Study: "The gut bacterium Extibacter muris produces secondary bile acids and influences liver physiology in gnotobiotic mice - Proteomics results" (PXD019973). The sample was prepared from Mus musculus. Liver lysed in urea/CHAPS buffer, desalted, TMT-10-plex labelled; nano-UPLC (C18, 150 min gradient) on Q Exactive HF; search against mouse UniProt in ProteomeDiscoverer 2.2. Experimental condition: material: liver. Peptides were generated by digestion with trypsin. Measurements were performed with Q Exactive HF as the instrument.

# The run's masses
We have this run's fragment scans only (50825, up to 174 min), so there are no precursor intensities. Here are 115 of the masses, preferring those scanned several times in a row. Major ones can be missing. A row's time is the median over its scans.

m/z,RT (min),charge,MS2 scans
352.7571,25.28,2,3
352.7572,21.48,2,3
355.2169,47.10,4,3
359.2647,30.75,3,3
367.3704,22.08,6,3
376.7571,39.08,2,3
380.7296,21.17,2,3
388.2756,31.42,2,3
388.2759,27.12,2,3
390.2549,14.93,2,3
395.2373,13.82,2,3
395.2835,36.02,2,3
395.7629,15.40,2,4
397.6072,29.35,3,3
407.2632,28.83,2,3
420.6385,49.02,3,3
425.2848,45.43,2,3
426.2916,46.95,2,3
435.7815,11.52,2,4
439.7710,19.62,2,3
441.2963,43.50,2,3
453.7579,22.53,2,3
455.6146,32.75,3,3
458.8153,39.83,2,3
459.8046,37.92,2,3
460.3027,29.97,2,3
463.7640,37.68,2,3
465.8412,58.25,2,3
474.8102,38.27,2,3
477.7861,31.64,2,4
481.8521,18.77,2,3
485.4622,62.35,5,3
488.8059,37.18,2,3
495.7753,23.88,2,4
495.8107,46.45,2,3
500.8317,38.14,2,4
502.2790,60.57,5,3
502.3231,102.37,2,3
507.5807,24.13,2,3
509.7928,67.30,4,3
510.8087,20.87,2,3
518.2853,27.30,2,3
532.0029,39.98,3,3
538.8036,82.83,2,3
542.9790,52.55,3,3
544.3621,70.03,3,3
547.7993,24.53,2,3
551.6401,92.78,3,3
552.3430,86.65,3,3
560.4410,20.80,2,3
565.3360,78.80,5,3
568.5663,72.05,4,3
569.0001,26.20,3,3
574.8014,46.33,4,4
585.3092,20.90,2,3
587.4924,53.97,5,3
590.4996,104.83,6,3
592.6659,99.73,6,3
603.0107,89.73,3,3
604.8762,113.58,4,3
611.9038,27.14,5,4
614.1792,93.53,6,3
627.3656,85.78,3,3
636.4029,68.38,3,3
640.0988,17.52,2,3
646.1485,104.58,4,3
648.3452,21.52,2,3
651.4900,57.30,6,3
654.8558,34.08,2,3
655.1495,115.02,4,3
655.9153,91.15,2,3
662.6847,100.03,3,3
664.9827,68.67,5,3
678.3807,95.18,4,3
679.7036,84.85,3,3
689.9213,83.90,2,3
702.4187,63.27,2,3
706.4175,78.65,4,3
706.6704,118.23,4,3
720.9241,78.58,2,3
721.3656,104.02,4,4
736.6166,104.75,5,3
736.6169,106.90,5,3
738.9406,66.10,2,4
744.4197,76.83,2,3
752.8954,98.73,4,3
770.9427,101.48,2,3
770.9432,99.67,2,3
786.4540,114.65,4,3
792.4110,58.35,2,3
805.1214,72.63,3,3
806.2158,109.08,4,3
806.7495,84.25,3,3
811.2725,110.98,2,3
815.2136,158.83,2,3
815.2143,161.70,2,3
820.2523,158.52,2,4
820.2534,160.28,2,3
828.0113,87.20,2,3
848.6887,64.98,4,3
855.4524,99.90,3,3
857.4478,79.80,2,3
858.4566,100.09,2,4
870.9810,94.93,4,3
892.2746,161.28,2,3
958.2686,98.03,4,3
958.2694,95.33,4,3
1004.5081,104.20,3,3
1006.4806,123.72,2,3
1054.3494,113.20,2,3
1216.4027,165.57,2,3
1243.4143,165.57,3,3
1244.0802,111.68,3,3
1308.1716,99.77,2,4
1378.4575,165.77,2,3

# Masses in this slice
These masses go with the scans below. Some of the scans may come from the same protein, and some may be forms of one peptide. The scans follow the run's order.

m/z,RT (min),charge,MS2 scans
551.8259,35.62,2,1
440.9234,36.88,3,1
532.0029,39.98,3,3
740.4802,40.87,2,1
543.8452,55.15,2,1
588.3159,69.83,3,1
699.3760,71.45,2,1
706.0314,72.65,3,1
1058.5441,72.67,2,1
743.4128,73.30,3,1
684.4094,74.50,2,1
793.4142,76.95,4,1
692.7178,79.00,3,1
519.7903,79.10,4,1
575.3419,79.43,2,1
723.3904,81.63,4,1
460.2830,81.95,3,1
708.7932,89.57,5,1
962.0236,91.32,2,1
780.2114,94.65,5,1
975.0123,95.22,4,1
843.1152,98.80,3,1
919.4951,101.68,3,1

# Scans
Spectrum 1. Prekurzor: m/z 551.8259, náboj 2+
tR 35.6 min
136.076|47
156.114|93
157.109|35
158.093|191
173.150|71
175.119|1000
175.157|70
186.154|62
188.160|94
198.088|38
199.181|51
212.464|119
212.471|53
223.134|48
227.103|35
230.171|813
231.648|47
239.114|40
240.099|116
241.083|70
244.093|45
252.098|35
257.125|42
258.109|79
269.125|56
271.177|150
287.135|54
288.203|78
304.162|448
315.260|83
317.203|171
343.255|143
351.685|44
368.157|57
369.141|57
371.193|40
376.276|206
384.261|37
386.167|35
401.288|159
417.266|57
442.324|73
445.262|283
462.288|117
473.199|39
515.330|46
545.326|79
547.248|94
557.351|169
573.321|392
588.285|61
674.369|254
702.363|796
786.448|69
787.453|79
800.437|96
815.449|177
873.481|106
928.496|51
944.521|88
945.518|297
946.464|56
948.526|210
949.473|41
Likeliest peptide: (tmt)-SQQEILR
P(correct): 99%
Not ruled out: none
From: Protein ERGIC-53 (Lman1, Q9D0F3)
Peak identities: 157.109 (y1-H2O); 158.093 (y1-NH3); 175.119 (y1); 230.171 (whole tag); 240.099 (internal QE-H2O); 257.125 (internal QQ); 258.109 (internal QE); 271.177 (y2-NH3); 288.203 (y2); 317.203 (b1); 368.157 (internal QQE-H2O); 371.193 (internal QEI); 384.261 (y3-NH3); 386.167 (internal QQE); 401.288 (y3); 417.266 (a2); 445.262 (b2); 545.326 (a3); 573.321 (b3); 674.369 (a4); 702.363 (b4); 786.448 (y6); 787.453 (a5); 815.449 (b5)

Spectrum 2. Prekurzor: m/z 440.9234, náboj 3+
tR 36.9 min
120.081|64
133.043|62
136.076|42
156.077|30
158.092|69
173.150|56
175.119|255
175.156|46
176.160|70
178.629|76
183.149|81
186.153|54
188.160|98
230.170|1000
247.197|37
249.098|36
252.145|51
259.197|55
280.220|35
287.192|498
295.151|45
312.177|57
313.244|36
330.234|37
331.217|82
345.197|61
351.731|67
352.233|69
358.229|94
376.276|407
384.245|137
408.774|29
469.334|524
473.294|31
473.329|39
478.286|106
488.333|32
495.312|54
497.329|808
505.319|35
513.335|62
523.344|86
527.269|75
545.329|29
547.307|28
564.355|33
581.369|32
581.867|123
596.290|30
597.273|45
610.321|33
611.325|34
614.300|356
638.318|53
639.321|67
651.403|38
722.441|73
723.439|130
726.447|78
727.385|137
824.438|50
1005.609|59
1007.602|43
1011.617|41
Likeliest peptide: (tmt)-GPLPLSSQHR
P(correct): 99%
Not ruled out: none
From: Matrin-3 (Matr3, Q8K310)
Peak identities: 158.092 (y1-NH3); 175.119 (y1); 230.170 (whole tag); 259.197 (a1); 287.192 (b1); 295.151 (y2-NH3); 312.177 (y2); 384.245 (b2); 469.334 (a3); 497.329 (b3); 527.269 (y4); 596.290 (y5-H2O); 597.273 (y5-NH3); 614.300 (y5); 727.385 (y6); 824.438 (y7)

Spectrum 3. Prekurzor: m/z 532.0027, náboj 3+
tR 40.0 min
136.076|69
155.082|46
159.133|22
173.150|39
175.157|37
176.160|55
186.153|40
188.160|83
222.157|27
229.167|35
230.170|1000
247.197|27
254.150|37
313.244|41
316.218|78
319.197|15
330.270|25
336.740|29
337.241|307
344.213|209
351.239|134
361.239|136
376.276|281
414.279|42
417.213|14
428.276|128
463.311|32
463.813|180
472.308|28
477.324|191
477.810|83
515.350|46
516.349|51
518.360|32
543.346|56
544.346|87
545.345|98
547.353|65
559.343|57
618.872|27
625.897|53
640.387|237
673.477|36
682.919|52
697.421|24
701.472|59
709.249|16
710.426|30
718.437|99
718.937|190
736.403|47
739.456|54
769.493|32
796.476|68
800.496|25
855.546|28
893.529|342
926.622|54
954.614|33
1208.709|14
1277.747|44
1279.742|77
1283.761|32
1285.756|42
Likeliest peptide: (tmt)-NK(tmt)PGVYTK(tmt)
P(correct): 99%
Not ruled out: none
From: Serine protease 1 (PRSS1, P00760, Bos taurus), a common contaminant
Peak identities: 136.076 (immonium Y); 230.170 (whole tag); 254.150 (internal PGV); 316.218 (a1); 344.213 (b1); 351.239 (b2^2); 376.276 (y1); 417.213 (internal PGVY); 428.276 (b4^2); 477.324 (y2); 477.810 (b5^2); 559.343 (b6^2); 625.897 (y7^2); 640.387 (y3); 673.477 (a2); 701.472 (b2); 739.456 (y4); 796.476 (y5); 855.546 (b4); 893.529 (y6); 926.622 (a5); 954.614 (b5)

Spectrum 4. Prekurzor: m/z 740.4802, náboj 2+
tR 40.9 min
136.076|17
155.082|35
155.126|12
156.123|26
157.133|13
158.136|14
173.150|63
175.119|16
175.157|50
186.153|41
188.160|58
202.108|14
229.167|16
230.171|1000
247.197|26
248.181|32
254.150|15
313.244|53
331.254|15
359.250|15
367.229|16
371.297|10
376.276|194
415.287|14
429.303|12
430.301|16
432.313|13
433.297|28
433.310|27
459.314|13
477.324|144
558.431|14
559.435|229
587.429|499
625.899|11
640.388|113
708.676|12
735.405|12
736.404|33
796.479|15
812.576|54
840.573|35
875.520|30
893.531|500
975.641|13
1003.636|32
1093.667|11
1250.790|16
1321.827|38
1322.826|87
Relative to scan 3, this peptide measures about 114.04 Da lighter. Shared peaks include scan 3's y1, y2, y3, y5 and y6. Shifted by that mass: scan 3's b2 to 587.429 (b1 here), b5 to 840.573 (b4 here).
Likeliest peptide: (tmt)-K(tmt)PGVYTK(tmt)
P(correct): 98%
Not ruled out: none
From: Serine protease 1 (PRSS1, P00760, Bos taurus) (or a close relative), a common contaminant
Peak identities: 136.076 (immonium Y); 155.082 (internal PG); 230.171 (whole tag); 254.150 (internal PGV); 359.250 (y1-NH3); 376.276 (y1); 459.314 (y2-H2O); 477.324 (y2); 559.435 (a1); 587.429 (b1); 640.388 (y3); 796.479 (y5); 812.576 (a4); 840.573 (b4); 875.520 (y6-H2O); 893.531 (y6); 975.641 (a5); 1003.636 (b5)

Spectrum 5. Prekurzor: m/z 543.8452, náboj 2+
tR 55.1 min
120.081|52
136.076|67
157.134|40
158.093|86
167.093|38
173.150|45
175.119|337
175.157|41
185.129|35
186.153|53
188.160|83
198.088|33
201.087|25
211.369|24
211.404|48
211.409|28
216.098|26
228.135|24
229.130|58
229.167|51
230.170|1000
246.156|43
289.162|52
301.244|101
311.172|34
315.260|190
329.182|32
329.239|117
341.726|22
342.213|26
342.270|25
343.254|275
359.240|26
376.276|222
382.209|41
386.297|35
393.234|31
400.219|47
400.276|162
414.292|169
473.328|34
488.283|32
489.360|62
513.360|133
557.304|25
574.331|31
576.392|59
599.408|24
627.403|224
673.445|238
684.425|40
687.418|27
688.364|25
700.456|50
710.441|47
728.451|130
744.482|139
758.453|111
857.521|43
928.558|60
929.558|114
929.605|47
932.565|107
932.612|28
Likeliest peptide: (tmt)-VALNTLAR
P(correct): 99%
Not ruled out: none
From: Nicotinate-nucleotide pyrophosphorylase [carboxylating] (Qprt, Q91X91)
Peak identities: 158.093 (y1-NH3); 175.119 (y1); 229.130 (y2-NH3); 230.170 (whole tag); 246.156 (y2); 301.244 (a1); 311.172 (internal LNT-H2O); 329.182 (internal LNT); 329.239 (b1); 342.213 (y3-NH3); 359.240 (y3); 400.219 (internal ALNT); 400.276 (b2); 513.360 (b3); 557.304 (y5-NH3); 574.331 (y5); 599.408 (a4); 627.403 (b4); 687.418 (y6); 700.456 (a5); 710.441 (b5-H2O); 728.451 (b5); 758.453 (y7)

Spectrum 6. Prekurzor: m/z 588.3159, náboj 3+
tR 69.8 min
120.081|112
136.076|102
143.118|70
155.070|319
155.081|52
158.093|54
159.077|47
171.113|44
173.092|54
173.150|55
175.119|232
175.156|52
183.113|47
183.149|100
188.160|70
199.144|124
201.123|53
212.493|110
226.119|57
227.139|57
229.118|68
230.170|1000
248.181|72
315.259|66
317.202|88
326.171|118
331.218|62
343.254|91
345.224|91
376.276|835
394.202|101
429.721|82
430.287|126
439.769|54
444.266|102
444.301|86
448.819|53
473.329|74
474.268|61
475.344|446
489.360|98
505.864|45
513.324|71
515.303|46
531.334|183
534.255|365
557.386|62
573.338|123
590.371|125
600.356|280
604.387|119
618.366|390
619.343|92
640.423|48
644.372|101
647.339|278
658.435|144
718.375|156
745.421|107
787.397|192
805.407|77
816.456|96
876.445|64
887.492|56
Likeliest peptide: (tmt)-C(cam)SGIASAAATAVEVAR
P(correct): 98%
Not ruled out: none
From: Nicotinate-nucleotide pyrophosphorylase [carboxylating] (Qprt, Q91X91)
Peak identities: 158.093 (y1-NH3); 175.119 (y1); 230.170 (whole tag); 345.224 (y3); 474.268 (y4); 534.255 (b3); 573.338 (y5); 619.343 (a4); 644.372 (y6); 647.339 (b4); 718.375 (b5); 745.421 (y7); 787.397 (b6-H2O); 805.407 (b6); 816.456 (y8); 876.445 (b7); 887.492 (y9)

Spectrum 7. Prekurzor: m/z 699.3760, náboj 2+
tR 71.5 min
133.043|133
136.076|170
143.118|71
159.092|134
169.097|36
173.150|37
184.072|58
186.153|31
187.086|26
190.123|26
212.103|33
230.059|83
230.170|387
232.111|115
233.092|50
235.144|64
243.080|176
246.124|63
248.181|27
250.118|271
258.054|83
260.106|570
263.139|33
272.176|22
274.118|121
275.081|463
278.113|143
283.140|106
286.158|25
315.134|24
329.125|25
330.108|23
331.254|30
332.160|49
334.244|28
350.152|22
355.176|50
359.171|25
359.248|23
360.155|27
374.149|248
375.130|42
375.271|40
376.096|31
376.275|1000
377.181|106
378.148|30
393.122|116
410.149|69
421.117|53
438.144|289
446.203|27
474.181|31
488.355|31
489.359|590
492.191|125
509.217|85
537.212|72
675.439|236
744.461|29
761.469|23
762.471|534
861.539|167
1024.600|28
Likeliest peptide: VC(cam)NYVSWIK(tmt)
P(correct): 99%
Not ruled out: none
From: Serine protease 1 (PRSS1, P00760, Bos taurus), a common contaminant
Peak identities: 133.043 (immonium C(cam)); 136.076 (immonium Y); 159.092 (immonium W); 230.170 (whole tag); 232.111 (a2); 235.144 (internal YV-CO); 246.124 (internal SW-CO); 250.118 (internal NY-CO); 260.106 (b2); 263.139 (internal YV); 274.118 (internal SW); 275.081 (internal C(cam)N); 278.113 (internal NY); 359.248 (y1-NH3); 374.149 (b3); 376.275 (y1); 377.181 (internal NYV); 438.144 (internal C(cam)NY); 489.359 (y2); 509.217 (a4); 537.212 (b4); 675.439 (y3); 744.461 (y4-H2O); 762.471 (y4); 861.539 (y5); 1024.600 (y6)

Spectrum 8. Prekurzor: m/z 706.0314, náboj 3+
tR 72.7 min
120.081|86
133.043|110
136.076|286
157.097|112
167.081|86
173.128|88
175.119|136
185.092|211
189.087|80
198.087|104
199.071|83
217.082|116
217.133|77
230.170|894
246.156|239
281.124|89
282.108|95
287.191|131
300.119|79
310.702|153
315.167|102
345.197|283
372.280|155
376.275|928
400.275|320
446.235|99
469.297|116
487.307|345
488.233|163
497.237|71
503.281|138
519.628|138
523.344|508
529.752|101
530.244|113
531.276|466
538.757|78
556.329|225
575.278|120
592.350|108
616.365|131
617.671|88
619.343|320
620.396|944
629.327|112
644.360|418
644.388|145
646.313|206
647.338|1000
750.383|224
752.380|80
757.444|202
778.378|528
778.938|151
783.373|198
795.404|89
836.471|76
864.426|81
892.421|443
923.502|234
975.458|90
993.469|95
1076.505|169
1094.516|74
Likeliest peptide: (tmt)-GISC(cam)MNTTVSESPFK(tmt)
P(correct): 99%
Not ruled out: none
From: Inorganic pyrophosphatase (Ppa1, Q9D819)
Peak identities: 120.081 (immonium F); 133.043 (immonium C(cam)); 157.097 (internal SP-CO); 167.081 (internal SP-H2O); 185.092 (internal SP); 189.087 (internal SE-CO); 199.071 (internal SE-H2O); 217.082 (internal SE); 230.170 (whole tag); 287.191 (b1); 310.702 (y3^2); 372.280 (a2); 376.275 (y1); 400.275 (b2); 469.297 (b3-H2O); 487.307 (b3); 503.281 (y7-NH3^2); 523.344 (y2); 619.343 (a4); 620.396 (y3); 629.327 (b4-H2O); 647.338 (b4); 750.383 (a5); 778.378 (b5); 836.471 (y5); 864.426 (a6); 892.421 (b6); 923.502 (y6); 975.458 (b7-H2O); 993.469 (b7); 1076.505 (b8-H2O); 1094.516 (b8)
Likely also present: (tmt)-DWILPSDYDHAEAEAR, charge 3, m/z 706.34; its peaks: 175.119 (y1); 246.156 (y2); 446.235 (y4); 531.276 (b2); 575.278 (y5); 644.360 (b3); 646.313 (y6); 757.444 (b4); 783.373 (y7)

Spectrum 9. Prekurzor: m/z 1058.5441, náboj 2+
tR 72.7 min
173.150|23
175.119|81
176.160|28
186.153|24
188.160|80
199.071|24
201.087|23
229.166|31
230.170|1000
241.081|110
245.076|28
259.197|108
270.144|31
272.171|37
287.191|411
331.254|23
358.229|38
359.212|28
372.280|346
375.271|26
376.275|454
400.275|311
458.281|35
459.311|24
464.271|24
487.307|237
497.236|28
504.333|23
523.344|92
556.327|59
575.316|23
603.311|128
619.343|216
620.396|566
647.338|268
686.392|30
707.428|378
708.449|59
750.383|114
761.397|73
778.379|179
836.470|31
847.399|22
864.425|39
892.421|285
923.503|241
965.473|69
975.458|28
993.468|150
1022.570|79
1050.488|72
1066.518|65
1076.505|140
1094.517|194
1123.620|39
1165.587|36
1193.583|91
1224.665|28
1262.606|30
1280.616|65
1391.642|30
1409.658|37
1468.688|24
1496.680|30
The same neutral mass as scan 8, at another charge and at about the same time. The peaks in common include that scan's b6, b7, b8, y1, y2, y3, y5 and y6.
Likeliest peptide: (tmt)-GISC(cam)MNTTVSESPFK(tmt)
P(correct): 99%
Not ruled out: none
From: Inorganic pyrophosphatase (Ppa1, Q9D819)
Peak identities: 230.170 (whole tag); 259.197 (a1); 287.191 (b1); 372.280 (a2); 376.275 (y1); 400.275 (b2); 459.311 (a3); 487.307 (b3); 523.344 (y2); 619.343 (a4); 620.396 (y3); 647.338 (b4); 707.428 (y4); 750.383 (a5); 778.379 (b5); 836.470 (y5); 864.425 (a6); 892.421 (b6); 923.503 (y6); 965.473 (a7); 975.458 (b7-H2O); 993.468 (b7); 1022.570 (y7); 1066.518 (a8); 1076.505 (b8-H2O); 1094.517 (b8); 1123.620 (y8); 1165.587 (a9); 1193.583 (b9); 1224.665 (y9); 1262.606 (b10-H2O); 1280.616 (b10); 1391.642 (b11-H2O); 1409.658 (b11); 1468.688 (a12); 1496.680 (b12)

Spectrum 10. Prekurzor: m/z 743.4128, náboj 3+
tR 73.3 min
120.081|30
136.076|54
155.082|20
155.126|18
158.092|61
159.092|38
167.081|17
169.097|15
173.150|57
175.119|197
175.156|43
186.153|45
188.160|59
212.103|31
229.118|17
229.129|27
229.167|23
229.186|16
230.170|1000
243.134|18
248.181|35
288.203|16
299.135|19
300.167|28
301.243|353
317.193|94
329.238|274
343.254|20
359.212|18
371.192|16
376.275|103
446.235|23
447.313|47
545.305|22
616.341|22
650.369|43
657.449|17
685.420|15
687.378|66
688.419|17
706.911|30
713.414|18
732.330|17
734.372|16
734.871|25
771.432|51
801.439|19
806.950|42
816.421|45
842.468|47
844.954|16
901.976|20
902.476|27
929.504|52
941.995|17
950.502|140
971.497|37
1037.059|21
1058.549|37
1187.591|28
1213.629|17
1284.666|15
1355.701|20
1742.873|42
Likeliest peptide: (tmt)-VPNSGK(tmt)EEIEAAVEAAR
P(correct): 99%
Not ruled out: none
From: 2-aminomuconic semialdehyde dehydrogenase (Aldh8a1, Q8BH00)
Peak identities: 158.092 (y1-NH3); 175.119 (y1); 212.103 (internal PN); 229.118 (internal VE); 229.129 (y2-NH3); 230.170 (whole tag); 243.134 (internal EI); 299.135 (internal PNS); 300.167 (y3-NH3); 301.243 (a1); 317.193 (y3); 329.238 (b1); 371.192 (internal EAAV); 446.235 (y4); 545.305 (y5); 616.341 (y6); 650.369 (b8^2); 687.378 (y7); 706.911 (b9^2); 713.414 (internal PNSGK(tmt)); 771.432 (b10^2); 801.439 (y13^2); 806.950 (b11^2); 816.421 (y8); 842.468 (b12^2); 844.954 (y14^2); 901.976 (y15^2); 902.476 (y15^2 M+1); 929.504 (y9); 941.995 (y16-NH3^2); 950.502 (y16^2); 1058.549 (y10); 1187.591 (y11)

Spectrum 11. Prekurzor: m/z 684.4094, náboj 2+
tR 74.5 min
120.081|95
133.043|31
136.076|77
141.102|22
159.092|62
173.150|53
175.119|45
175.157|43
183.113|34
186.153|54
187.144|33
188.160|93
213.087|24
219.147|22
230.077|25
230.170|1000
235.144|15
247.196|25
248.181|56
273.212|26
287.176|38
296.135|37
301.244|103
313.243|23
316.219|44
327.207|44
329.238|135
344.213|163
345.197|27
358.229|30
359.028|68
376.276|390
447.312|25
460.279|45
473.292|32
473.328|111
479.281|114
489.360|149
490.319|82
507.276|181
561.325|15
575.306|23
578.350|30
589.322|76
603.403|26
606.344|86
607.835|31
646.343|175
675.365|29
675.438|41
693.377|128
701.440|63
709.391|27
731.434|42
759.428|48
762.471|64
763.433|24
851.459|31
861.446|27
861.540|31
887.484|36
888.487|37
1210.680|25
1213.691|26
Relative to scan 7, the neutral mass is about 29.93 Da lighter. Recurring here: scan 7's y1, y2, y3, y4 and y5. Moved by the same mass: scan 7's b3 to 344.213 (b1 here), b4 to 507.276 (b2 here).
Likeliest peptide: (tmt)-NYVSWIK(tmt)
P(correct): 99%
Not ruled out: none
From: Serine protease 1 (PRSS1, P00760, Bos taurus), a common contaminant
Peak identities: 136.076 (immonium Y); 159.092 (immonium W); 230.170 (whole tag); 316.219 (a1); 344.213 (b1); 376.276 (y1); 479.281 (a2); 489.360 (y2); 507.276 (b2); 578.350 (a3); 589.322 (b3-NH3); 606.344 (b3); 675.365 (b4-H2O); 675.438 (y3); 693.377 (b4); 762.471 (y4); 861.446 (b5-H2O); 861.540 (y5)

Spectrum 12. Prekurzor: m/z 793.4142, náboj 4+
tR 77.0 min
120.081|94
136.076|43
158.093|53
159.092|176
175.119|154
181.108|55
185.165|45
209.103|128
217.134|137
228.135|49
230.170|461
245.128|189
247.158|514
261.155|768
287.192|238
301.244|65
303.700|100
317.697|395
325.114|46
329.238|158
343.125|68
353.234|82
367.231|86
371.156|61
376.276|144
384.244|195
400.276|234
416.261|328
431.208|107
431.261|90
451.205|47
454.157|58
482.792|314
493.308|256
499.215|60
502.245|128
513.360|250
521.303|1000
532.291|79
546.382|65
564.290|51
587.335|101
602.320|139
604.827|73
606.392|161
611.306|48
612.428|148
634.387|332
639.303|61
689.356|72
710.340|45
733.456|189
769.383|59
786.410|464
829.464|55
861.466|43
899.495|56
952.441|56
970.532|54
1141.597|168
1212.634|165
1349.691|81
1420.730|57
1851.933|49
Likeliest peptide: (tmt)-GPHLVQSDGTVPFWAHAGNAIPSADQIR
P(correct): 99%
Not ruled out: none
From: Protein ERGIC-53 (Lman1, Q9D0F3)
Peak identities: 120.081 (immonium F); 158.093 (y1-NH3); 159.092 (immonium W); 175.119 (y1); 181.108 (internal AH-CO); 209.103 (internal AH); 217.134 (internal PF-CO); 228.135 (internal VQ); 230.170 (whole tag); 245.128 (internal PF); 261.155 (b3^2); 287.192 (b1); 317.697 (b4^2); 367.231 (b5^2); 371.156 (internal PSAD); 384.244 (b2); 416.261 (y3); 431.208 (internal PFW); 431.261 (b6^2); 493.308 (a3); 499.215 (internal PSADQ); 502.245 (internal PFWA); 521.303 (b3); 532.291 (b8^2); 602.320 (y5); 606.392 (a4); 634.387 (b4); 639.303 (internal PFWAH); 689.356 (y6); 710.340 (internal PFWAHA); 733.456 (b5); 769.383 (y7-NH3); 786.410 (y7); 899.495 (y8); 970.532 (y9); 1141.597 (y11); 1212.634 (y12); 1349.691 (y13); 1420.730 (y14)

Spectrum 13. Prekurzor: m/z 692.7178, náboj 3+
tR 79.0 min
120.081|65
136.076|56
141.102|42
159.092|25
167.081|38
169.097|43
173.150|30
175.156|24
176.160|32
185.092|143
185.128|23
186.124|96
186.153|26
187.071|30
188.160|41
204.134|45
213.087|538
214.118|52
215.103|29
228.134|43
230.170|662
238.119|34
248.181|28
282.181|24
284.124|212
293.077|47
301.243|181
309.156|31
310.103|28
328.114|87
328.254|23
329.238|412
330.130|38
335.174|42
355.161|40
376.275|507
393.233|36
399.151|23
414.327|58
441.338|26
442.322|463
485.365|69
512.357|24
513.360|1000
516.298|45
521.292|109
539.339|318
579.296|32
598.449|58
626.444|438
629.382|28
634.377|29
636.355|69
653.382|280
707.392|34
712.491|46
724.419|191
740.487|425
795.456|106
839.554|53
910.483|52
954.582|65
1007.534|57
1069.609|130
Likeliest peptide: (tmt)-VIAINVDDPDAANYK(tmt)
P(correct): 99%
Not ruled out: none
From: Inorganic pyrophosphatase (Ppa1, Q9D819)
Peak identities: 136.076 (immonium Y); 185.092 (internal DP-CO); 185.128 (internal IA); 186.124 (internal NV-CO); 187.071 (internal DA); 213.087 (internal DP); 214.118 (internal NV); 215.103 (internal VD); 228.134 (internal IN); 230.170 (whole tag); 284.124 (internal PDA); 301.243 (a1); 328.114 (internal DDP); 329.238 (b1); 330.130 (internal VDD); 355.161 (internal PDAA); 376.275 (y1); 399.151 (internal DPDA); 414.327 (a2); 442.322 (b2); 485.365 (a3); 513.360 (b3); 539.339 (y2); 598.449 (a4); 626.444 (b4); 636.355 (y3-NH3); 653.382 (y3); 707.392 (y4-NH3); 712.491 (a5); 724.419 (y4); 740.487 (b5); 795.456 (y5); 839.554 (b6); 910.483 (y6); 954.582 (b7); 1007.534 (y7); 1069.609 (b8)

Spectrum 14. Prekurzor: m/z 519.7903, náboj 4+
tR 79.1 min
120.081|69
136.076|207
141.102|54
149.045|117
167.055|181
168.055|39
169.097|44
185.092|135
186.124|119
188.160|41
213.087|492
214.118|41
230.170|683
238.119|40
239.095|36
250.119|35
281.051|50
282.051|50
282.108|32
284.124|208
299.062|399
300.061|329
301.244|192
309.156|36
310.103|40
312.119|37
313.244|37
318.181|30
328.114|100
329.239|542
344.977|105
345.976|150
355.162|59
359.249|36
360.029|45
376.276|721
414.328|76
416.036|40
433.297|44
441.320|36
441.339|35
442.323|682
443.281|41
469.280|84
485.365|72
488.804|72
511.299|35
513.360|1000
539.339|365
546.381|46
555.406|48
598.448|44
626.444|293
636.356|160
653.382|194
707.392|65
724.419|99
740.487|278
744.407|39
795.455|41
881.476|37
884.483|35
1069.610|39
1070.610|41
Same neutral mass as scan 13, in a different charge state and at about the same time. The peaks in common include that scan's b4, b5, b8, y1, y2, y3, y4 and y5.
Likeliest peptide: (tmt)-VIAINVDDPDAANYK(tmt)
P(correct): 99%
Not ruled out: none
From: Inorganic pyrophosphatase (Ppa1, Q9D819)
Peak identities: 136.076 (immonium Y); 185.092 (internal DP-CO); 186.124 (internal NV-CO); 213.087 (internal DP); 214.118 (internal NV); 230.170 (whole tag); 284.124 (internal PDA); 301.244 (a1); 328.114 (internal DDP); 329.239 (b1); 355.162 (internal PDAA); 359.249 (y1-NH3); 376.276 (y1); 414.328 (a2); 442.323 (b2); 485.365 (a3); 513.360 (b3); 539.339 (y2); 598.448 (a4); 626.444 (b4); 636.356 (y3-NH3); 653.382 (y3); 707.392 (y4-NH3); 724.419 (y4); 740.487 (b5); 795.455 (y5); 1069.610 (b8); 1070.610 (b8 M+1)

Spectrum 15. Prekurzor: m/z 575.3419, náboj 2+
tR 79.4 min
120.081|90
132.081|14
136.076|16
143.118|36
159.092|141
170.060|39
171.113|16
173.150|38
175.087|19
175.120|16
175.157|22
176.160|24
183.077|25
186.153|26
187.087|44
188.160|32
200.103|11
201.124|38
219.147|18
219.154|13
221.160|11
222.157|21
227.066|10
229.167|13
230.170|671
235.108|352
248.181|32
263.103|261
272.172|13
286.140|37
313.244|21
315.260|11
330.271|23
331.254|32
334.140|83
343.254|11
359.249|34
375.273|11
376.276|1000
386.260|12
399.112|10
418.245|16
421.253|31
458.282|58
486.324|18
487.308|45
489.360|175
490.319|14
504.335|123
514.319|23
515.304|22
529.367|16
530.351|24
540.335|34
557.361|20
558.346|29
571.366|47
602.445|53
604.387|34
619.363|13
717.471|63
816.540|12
Likeliest peptide: DFAVDIIK(tmt)
P(correct): 99%
Not ruled out: none
From: Inorganic pyrophosphatase (Ppa1, Q9D819)
Peak identities: 120.081 (immonium F); 143.118 (internal AV-CO); 171.113 (internal AV); 230.170 (whole tag); 235.108 (a2); 263.103 (b2); 286.140 (internal AVD); 334.140 (b3); 359.249 (y1-NH3); 376.276 (y1); 489.360 (y2); 602.445 (y3); 717.471 (y4); 816.540 (y5)

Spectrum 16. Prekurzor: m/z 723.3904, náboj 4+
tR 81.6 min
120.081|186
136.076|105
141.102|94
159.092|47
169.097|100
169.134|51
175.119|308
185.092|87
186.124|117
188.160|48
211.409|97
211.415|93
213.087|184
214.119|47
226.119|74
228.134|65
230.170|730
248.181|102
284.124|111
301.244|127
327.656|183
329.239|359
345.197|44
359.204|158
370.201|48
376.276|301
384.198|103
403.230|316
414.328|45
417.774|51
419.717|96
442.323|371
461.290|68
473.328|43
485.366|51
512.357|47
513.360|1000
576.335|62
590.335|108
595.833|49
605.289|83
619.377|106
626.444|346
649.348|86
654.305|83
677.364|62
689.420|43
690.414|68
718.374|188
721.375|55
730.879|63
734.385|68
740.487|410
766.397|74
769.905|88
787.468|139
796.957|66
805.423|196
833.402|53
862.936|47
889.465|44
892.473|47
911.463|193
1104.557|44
Likeliest peptide: (tmt)-VIAINVNDPDAANYK(tmt)DISDVER via the M+1 peak
P(correct): 60%
Not ruled out: (tmt)-VIAINVDDPDAANYK(tmt)DISDVER, probability 30%
Peak identities (first sequence): 136.076 (immonium Y); 175.119 (y1); 185.092 (internal DP-CO); 186.124 (internal NV-CO); 213.087 (internal DP); 214.119 (internal NV); 228.134 (internal IN); 230.170 (whole tag); 284.124 (internal PDA); 301.244 (a1); 329.239 (b1); 403.230 (y3); 414.328 (a2); 442.323 (b2); 485.366 (a3); 513.360 (b3); 595.833 (y8^2); 605.289 (y5); 626.444 (b4); 677.364 (y9^2); 718.374 (y6); 734.385 (y10^2); 740.487 (b5); 769.905 (y11^2); 805.423 (y12^2); 833.402 (y7); 862.936 (y13^2); 911.463 (y14^2)

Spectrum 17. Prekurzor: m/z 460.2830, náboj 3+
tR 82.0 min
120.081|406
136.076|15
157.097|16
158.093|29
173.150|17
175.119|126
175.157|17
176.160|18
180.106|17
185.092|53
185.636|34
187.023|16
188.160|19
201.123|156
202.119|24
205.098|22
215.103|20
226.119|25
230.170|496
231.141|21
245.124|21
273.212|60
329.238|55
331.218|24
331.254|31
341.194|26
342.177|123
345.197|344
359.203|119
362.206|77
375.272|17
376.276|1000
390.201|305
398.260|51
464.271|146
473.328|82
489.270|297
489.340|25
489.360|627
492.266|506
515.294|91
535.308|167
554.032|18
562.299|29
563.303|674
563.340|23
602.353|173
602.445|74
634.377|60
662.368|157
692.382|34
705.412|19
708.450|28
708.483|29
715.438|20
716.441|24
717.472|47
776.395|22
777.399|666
Compared with scan 15, this peptide measures about 229.16 Da heavier. Shared peaks include scan 15's y1, y2, y3 and y4. Shifted by that mass: that scan's b2 to 492.266, b3 to 563.303.
Likeliest peptide: (tmt)-DFAVDIIK(tmt)
P(correct): 99%
Not ruled out: none
From: Inorganic pyrophosphatase (Ppa1, Q9D819)
Peak identities: 120.081 (immonium F); 215.103 (internal VD); 230.170 (whole tag); 345.197 (b1); 376.276 (y1); 464.271 (a2); 489.360 (y2); 492.266 (b2); 535.308 (a3); 563.303 (b3); 602.445 (y3); 634.377 (a4); 662.368 (b4); 717.472 (y4); 777.399 (b5)

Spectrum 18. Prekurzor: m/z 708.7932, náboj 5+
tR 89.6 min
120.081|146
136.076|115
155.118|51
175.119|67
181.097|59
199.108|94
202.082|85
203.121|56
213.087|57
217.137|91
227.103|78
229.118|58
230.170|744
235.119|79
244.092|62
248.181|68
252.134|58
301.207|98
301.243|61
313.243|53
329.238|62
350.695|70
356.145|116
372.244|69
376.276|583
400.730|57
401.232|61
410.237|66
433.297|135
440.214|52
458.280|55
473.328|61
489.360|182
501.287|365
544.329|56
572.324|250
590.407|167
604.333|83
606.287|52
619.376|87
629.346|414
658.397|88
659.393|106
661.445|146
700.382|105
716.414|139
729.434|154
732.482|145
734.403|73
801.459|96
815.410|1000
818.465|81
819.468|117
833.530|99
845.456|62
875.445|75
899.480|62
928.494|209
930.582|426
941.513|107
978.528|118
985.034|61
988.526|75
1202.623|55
Likeliest peptide: (tmt)-AAEAGADLVMLDNFK(tmt)PEELHPTAATLK(tmt)
P(correct): 99%
Not ruled out: none
From: Nicotinate-nucleotide pyrophosphorylase [carboxylating] (Qprt, Q91X91)
Peak identities: 120.081 (immonium F); 181.097 (internal PT-H2O); 199.108 (internal PT); 227.103 (internal PE); 229.118 (internal DL); 230.170 (whole tag); 235.119 (internal HP); 244.092 (internal GAD); 301.207 (b1); 356.145 (internal PEE); 372.244 (b2); 376.276 (y1); 489.360 (y2); 501.287 (b3); 544.329 (a4); 572.324 (b4); 590.407 (y3); 606.287 (internal PEELH); 619.376 (internal NFK(tmt)); 629.346 (b5); 661.445 (y4); 700.382 (b6); 732.482 (y5); 734.403 (internal DNFK(tmt)); 815.410 (b7); 833.530 (y6); 928.494 (b8); 930.582 (y7)

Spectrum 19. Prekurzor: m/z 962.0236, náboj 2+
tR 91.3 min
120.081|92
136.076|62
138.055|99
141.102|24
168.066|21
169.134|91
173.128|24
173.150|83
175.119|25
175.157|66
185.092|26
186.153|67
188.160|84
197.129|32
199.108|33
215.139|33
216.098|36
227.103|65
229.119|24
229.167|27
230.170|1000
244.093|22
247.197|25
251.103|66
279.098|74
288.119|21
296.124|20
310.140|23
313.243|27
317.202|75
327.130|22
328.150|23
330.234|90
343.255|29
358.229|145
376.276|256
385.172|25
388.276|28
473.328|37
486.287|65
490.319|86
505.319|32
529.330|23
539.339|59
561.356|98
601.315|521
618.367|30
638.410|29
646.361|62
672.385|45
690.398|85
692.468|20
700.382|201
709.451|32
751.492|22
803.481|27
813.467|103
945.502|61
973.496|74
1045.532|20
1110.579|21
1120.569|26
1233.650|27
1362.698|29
Likeliest peptide: (tmt)-QQDVLC(cam)FLEANK(tmt)
P(correct): 99%
Not ruled out: none
From: Adapter Sh3bgrl (Sh3bgrl, Q9JJU8)
Peak identities: 120.081 (immonium F); 216.098 (internal QD-CO); 230.170 (whole tag); 244.093 (internal QD); 330.234 (a1); 358.229 (b1); 376.276 (y1); 486.287 (b2); 490.319 (y2); 561.356 (y3); 601.315 (b3); 672.385 (y4-H2O); 690.398 (y4); 700.382 (b4); 803.481 (y5); 813.467 (b5); 945.502 (a6); 973.496 (b6); 1110.579 (y7); 1120.569 (b7); 1233.650 (b8); 1362.698 (b9)

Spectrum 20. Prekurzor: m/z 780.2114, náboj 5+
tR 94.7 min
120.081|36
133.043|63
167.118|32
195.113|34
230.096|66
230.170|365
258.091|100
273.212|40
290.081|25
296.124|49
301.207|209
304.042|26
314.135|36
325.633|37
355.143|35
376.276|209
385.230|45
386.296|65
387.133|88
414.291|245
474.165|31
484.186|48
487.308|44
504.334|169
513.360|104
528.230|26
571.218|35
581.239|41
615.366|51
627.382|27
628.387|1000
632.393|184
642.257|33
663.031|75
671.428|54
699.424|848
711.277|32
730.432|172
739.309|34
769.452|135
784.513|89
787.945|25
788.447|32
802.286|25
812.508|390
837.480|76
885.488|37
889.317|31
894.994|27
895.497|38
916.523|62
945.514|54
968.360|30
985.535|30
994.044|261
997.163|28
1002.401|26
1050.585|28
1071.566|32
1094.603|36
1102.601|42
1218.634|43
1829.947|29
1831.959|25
Likeliest peptide: (tmt)-AIVDALPPPC(cam)ESAC(cam)SLPTDVDK(tmt)WFHQQK(tmt)
P(correct): 99%
Not ruled out: none
From: Inorganic pyrophosphatase (Ppa1, Q9D819)
Peak identities: 120.081 (immonium F); 133.043 (immonium C(cam)); 167.118 (internal PP-CO); 195.113 (internal PP); 230.096 (internal PC(cam)-CO); 230.170 (whole tag); 258.091 (internal PC(cam)); 273.212 (a1); 290.081 (internal C(cam)E); 296.124 (internal PTD-H2O); 301.207 (b1); 314.135 (internal PTD); 355.143 (internal PPC(cam)); 376.276 (y1); 385.230 (y4^2); 386.296 (a2); 387.133 (internal PC(cam)E); 414.291 (b2); 474.165 (internal PC(cam)ES); 484.186 (internal PPC(cam)E); 487.308 (y2-NH3); 504.334 (y2); 513.360 (b3); 528.230 (internal PTDVD); 571.218 (internal PPC(cam)ES); 581.239 (internal PPPC(cam)E); 615.366 (y3-NH3); 628.387 (b4); 632.393 (y3); 642.257 (internal PPC(cam)ESA); 663.031 (y12^3); 671.428 (a5); 699.424 (b5); 730.432 (y7^2); 769.452 (y4); 784.513 (a6); 787.945 (y8^2); 788.447 (y8^2 M+1); 812.508 (b6); 837.480 (y9^2); 885.488 (internal PTDVDK(tmt)); 894.994 (y10^2); 895.497 (y10^2 M+1); 916.523 (y5); 945.514 (y11^2); 985.535 (y12-NH3^2); 994.044 (y12^2); 1050.585 (y13^2); 1102.601 (y6)

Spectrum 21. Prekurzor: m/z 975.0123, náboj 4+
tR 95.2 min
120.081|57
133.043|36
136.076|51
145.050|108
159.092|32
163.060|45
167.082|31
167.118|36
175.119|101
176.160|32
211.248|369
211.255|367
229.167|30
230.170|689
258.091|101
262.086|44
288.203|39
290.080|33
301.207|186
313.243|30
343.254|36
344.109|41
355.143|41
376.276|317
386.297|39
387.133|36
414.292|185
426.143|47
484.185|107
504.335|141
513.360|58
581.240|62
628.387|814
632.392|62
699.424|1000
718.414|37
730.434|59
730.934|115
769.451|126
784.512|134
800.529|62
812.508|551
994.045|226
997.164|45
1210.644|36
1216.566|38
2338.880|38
Same neutral mass as scan 20, at another charge. The peaks in common include scan 20's b5, b6, y1, y2, y3, y4, y7^2 and y12^2.
Likeliest peptide: (tmt)-AIVDALPPPC(cam)ESAC(cam)SLPTDVDK(tmt)WFHQQK(tmt)
P(correct): 90%
Not ruled out: none
From: Inorganic pyrophosphatase (Ppa1, Q9D819)
Peak identities: 120.081 (immonium F); 133.043 (immonium C(cam)); 159.092 (immonium W); 230.170 (whole tag); 258.091 (internal PC(cam)); 262.086 (internal C(cam)E-CO); 290.080 (internal C(cam)E); 301.207 (b1); 355.143 (internal PPC(cam)); 376.276 (y1); 386.297 (a2); 387.133 (internal PC(cam)E); 414.292 (b2); 484.185 (internal PPC(cam)E); 504.335 (y2); 513.360 (b3); 581.240 (internal PPPC(cam)E); 628.387 (b4); 632.392 (y3); 699.424 (b5); 730.434 (y7^2); 769.451 (y4); 784.512 (a6); 812.508 (b6); 994.045 (y12^2)

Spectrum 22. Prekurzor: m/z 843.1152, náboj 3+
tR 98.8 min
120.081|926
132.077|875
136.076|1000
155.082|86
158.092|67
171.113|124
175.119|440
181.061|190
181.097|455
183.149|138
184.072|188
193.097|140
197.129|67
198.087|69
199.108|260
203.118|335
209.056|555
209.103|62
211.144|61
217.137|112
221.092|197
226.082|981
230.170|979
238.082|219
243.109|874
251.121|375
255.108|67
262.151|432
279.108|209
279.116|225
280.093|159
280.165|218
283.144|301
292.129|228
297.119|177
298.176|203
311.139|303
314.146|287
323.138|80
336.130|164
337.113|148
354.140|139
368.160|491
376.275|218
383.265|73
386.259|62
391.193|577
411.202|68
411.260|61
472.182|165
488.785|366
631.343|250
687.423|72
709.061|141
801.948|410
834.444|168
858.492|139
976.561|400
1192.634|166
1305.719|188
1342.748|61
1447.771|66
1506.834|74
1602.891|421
Likeliest peptide: NQAGYFMLPTVITDIK(tmt)DESR
P(correct): 90%
Not ruled out: none
From: 2-aminomuconic semialdehyde dehydrogenase (Aldh8a1, Q8BH00)
Peak identities: 120.081 (immonium F); 136.076 (immonium Y); 158.092 (y1-NH3); 171.113 (internal PT-CO); 175.119 (y1); 181.097 (internal PT-H2O); 183.149 (internal LP-CO); 193.097 (internal GY-CO); 199.108 (internal PT); 211.144 (internal LP); 221.092 (internal GY); 226.082 (b2-NH3); 230.170 (whole tag); 243.109 (b2); 251.121 (internal FM-CO); 262.151 (y2); 279.116 (internal FM); 280.165 (internal PTV-H2O); 283.144 (internal YF-CO); 292.129 (internal AGY); 297.119 (b3-NH3); 298.176 (internal PTV); 311.139 (internal YF); 314.146 (b3); 354.140 (b4-NH3); 368.160 (internal GYF); 391.193 (y3); 411.260 (internal LPTV); 488.785 (y6^2); 687.423 (internal TDIK(tmt)); 801.948 (y12^2); 858.492 (y13^2); 976.561 (y6); 1192.634 (y8); 1305.719 (y9); 1602.891 (y12)

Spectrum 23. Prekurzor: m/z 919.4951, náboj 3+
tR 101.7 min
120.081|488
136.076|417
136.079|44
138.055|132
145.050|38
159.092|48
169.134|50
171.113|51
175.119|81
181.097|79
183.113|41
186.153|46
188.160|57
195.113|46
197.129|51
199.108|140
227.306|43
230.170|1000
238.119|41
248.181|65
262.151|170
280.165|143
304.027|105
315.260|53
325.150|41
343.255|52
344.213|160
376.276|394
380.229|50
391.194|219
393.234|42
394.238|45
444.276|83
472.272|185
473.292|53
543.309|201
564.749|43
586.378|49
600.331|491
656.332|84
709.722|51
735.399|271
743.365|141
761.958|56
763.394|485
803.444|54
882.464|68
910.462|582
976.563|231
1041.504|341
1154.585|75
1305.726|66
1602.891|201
Compared with scan 22, this peptide measures about 229.14 Da heavier. Shared peaks include scan 22's y1, y2, y3, y6, y9 and y12.
Likeliest peptide: (tmt)-NQAGYFMLPTVITDIK(tmt)DESR
P(correct): 99%
Not ruled out: none
From: 2-aminomuconic semialdehyde dehydrogenase (Aldh8a1, Q8BH00)
Peak identities: 120.081 (immonium F); 136.076 (immonium Y); 171.113 (internal PT-CO); 175.119 (y1); 181.097 (internal PT-H2O); 199.108 (internal PT); 230.170 (whole tag); 262.151 (y2); 344.213 (b1); 391.194 (y3); 444.276 (a2); 472.272 (b2); 473.292 (internal K(tmt)D); 543.309 (b3); 586.378 (internal DIK(tmt)); 600.331 (b4); 735.399 (a5); 763.394 (b5); 882.464 (a6); 910.462 (b6); 976.563 (y6); 1041.504 (b7); 1154.585 (b8); 1305.726 (y9); 1602.891 (y12)

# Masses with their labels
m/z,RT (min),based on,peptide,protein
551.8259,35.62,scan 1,(tmt)-SQQEILR,Lman1
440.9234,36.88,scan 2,(tmt)-GPLPLSSQHR,Matr3
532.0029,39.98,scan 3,(tmt)-NK(tmt)PGVYTK(tmt),"PRSS1 of Bos taurus, a contaminant"
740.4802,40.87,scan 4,(tmt)-K(tmt)PGVYTK(tmt),"PRSS1 of Bos taurus (or a close relative), a contaminant"
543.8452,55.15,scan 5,(tmt)-VALNTLAR,Qprt
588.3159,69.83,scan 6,(tmt)-C(cam)SGIASAAATAVEVAR,Qprt
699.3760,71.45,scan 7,VC(cam)NYVSWIK(tmt),"PRSS1 of Bos taurus, a contaminant"
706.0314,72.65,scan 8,(tmt)-GISC(cam)MNTTVSESPFK(tmt),Ppa1
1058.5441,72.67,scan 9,(tmt)-GISC(cam)MNTTVSESPFK(tmt),Ppa1
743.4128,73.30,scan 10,(tmt)-VPNSGK(tmt)EEIEAAVEAAR,Aldh8a1
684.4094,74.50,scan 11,(tmt)-NYVSWIK(tmt),"PRSS1 of Bos taurus, a contaminant"
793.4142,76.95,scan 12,(tmt)-GPHLVQSDGTVPFWAHAGNAIPSADQIR,Lman1
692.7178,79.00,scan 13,(tmt)-VIAINVDDPDAANYK(tmt),Ppa1
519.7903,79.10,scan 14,(tmt)-VIAINVDDPDAANYK(tmt),Ppa1
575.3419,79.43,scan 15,DFAVDIIK(tmt),Ppa1
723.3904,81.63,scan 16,(tmt)-VIAINVNDPDAANYK(tmt)DISDVER via the M+1 peak (uncertain),-
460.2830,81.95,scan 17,(tmt)-DFAVDIIK(tmt),Ppa1
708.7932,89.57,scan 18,(tmt)-AAEAGADLVMLDNFK(tmt)PEELHPTAATLK(tmt),Qprt
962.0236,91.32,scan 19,(tmt)-QQDVLC(cam)FLEANK(tmt),Sh3bgrl
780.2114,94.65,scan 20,(tmt)-AIVDALPPPC(cam)ESAC(cam)SLPTDVDK(tmt)WFHQQK(tmt),Ppa1
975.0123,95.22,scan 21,(tmt)-AIVDALPPPC(cam)ESAC(cam)SLPTDVDK(tmt)WFHQQK(tmt),Ppa1
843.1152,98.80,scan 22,NQAGYFMLPTVITDIK(tmt)DESR,Aldh8a1
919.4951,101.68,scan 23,(tmt)-NQAGYFMLPTVITDIK(tmt)DESR,Aldh8a1

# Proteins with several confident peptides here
- Scans 1 and 12: 2 peptides of Protein ERGIC-53 (Lman1, Q9D0F3). These scans cover residues 62-89 and 403-409 of its 517 residues.
- Scans 3, 4, 7 and 11: 4 peptides of Serine protease 1 (PRSS1, P00760, Bos taurus), a common contaminant. These scans cover residues 224-240 of its 246 residues. 1 of the peptides could also come from a close relative.
- Scans 5, 6 and 18: 3 peptides of Nicotinate-nucleotide pyrophosphorylase [carboxylating] (Qprt, Q91X91). These scans cover residues 103-126 and 211-237 of its 299 residues.
- Scans 8, 9, 13, 14, 15, 17, 20 and 21: 4 peptides of Inorganic pyrophosphatase (Ppa1, Q9D819). These scans cover residues 156-170, 214-221, 239-253 and 261-288 of its 289 residues.
- Scans 10, 22 and 23: 2 peptides of 2-aminomuconic semialdehyde dehydrogenase (Aldh8a1, Q8BH00). These scans cover residues 39-55 and 367-386 of its 487 residues.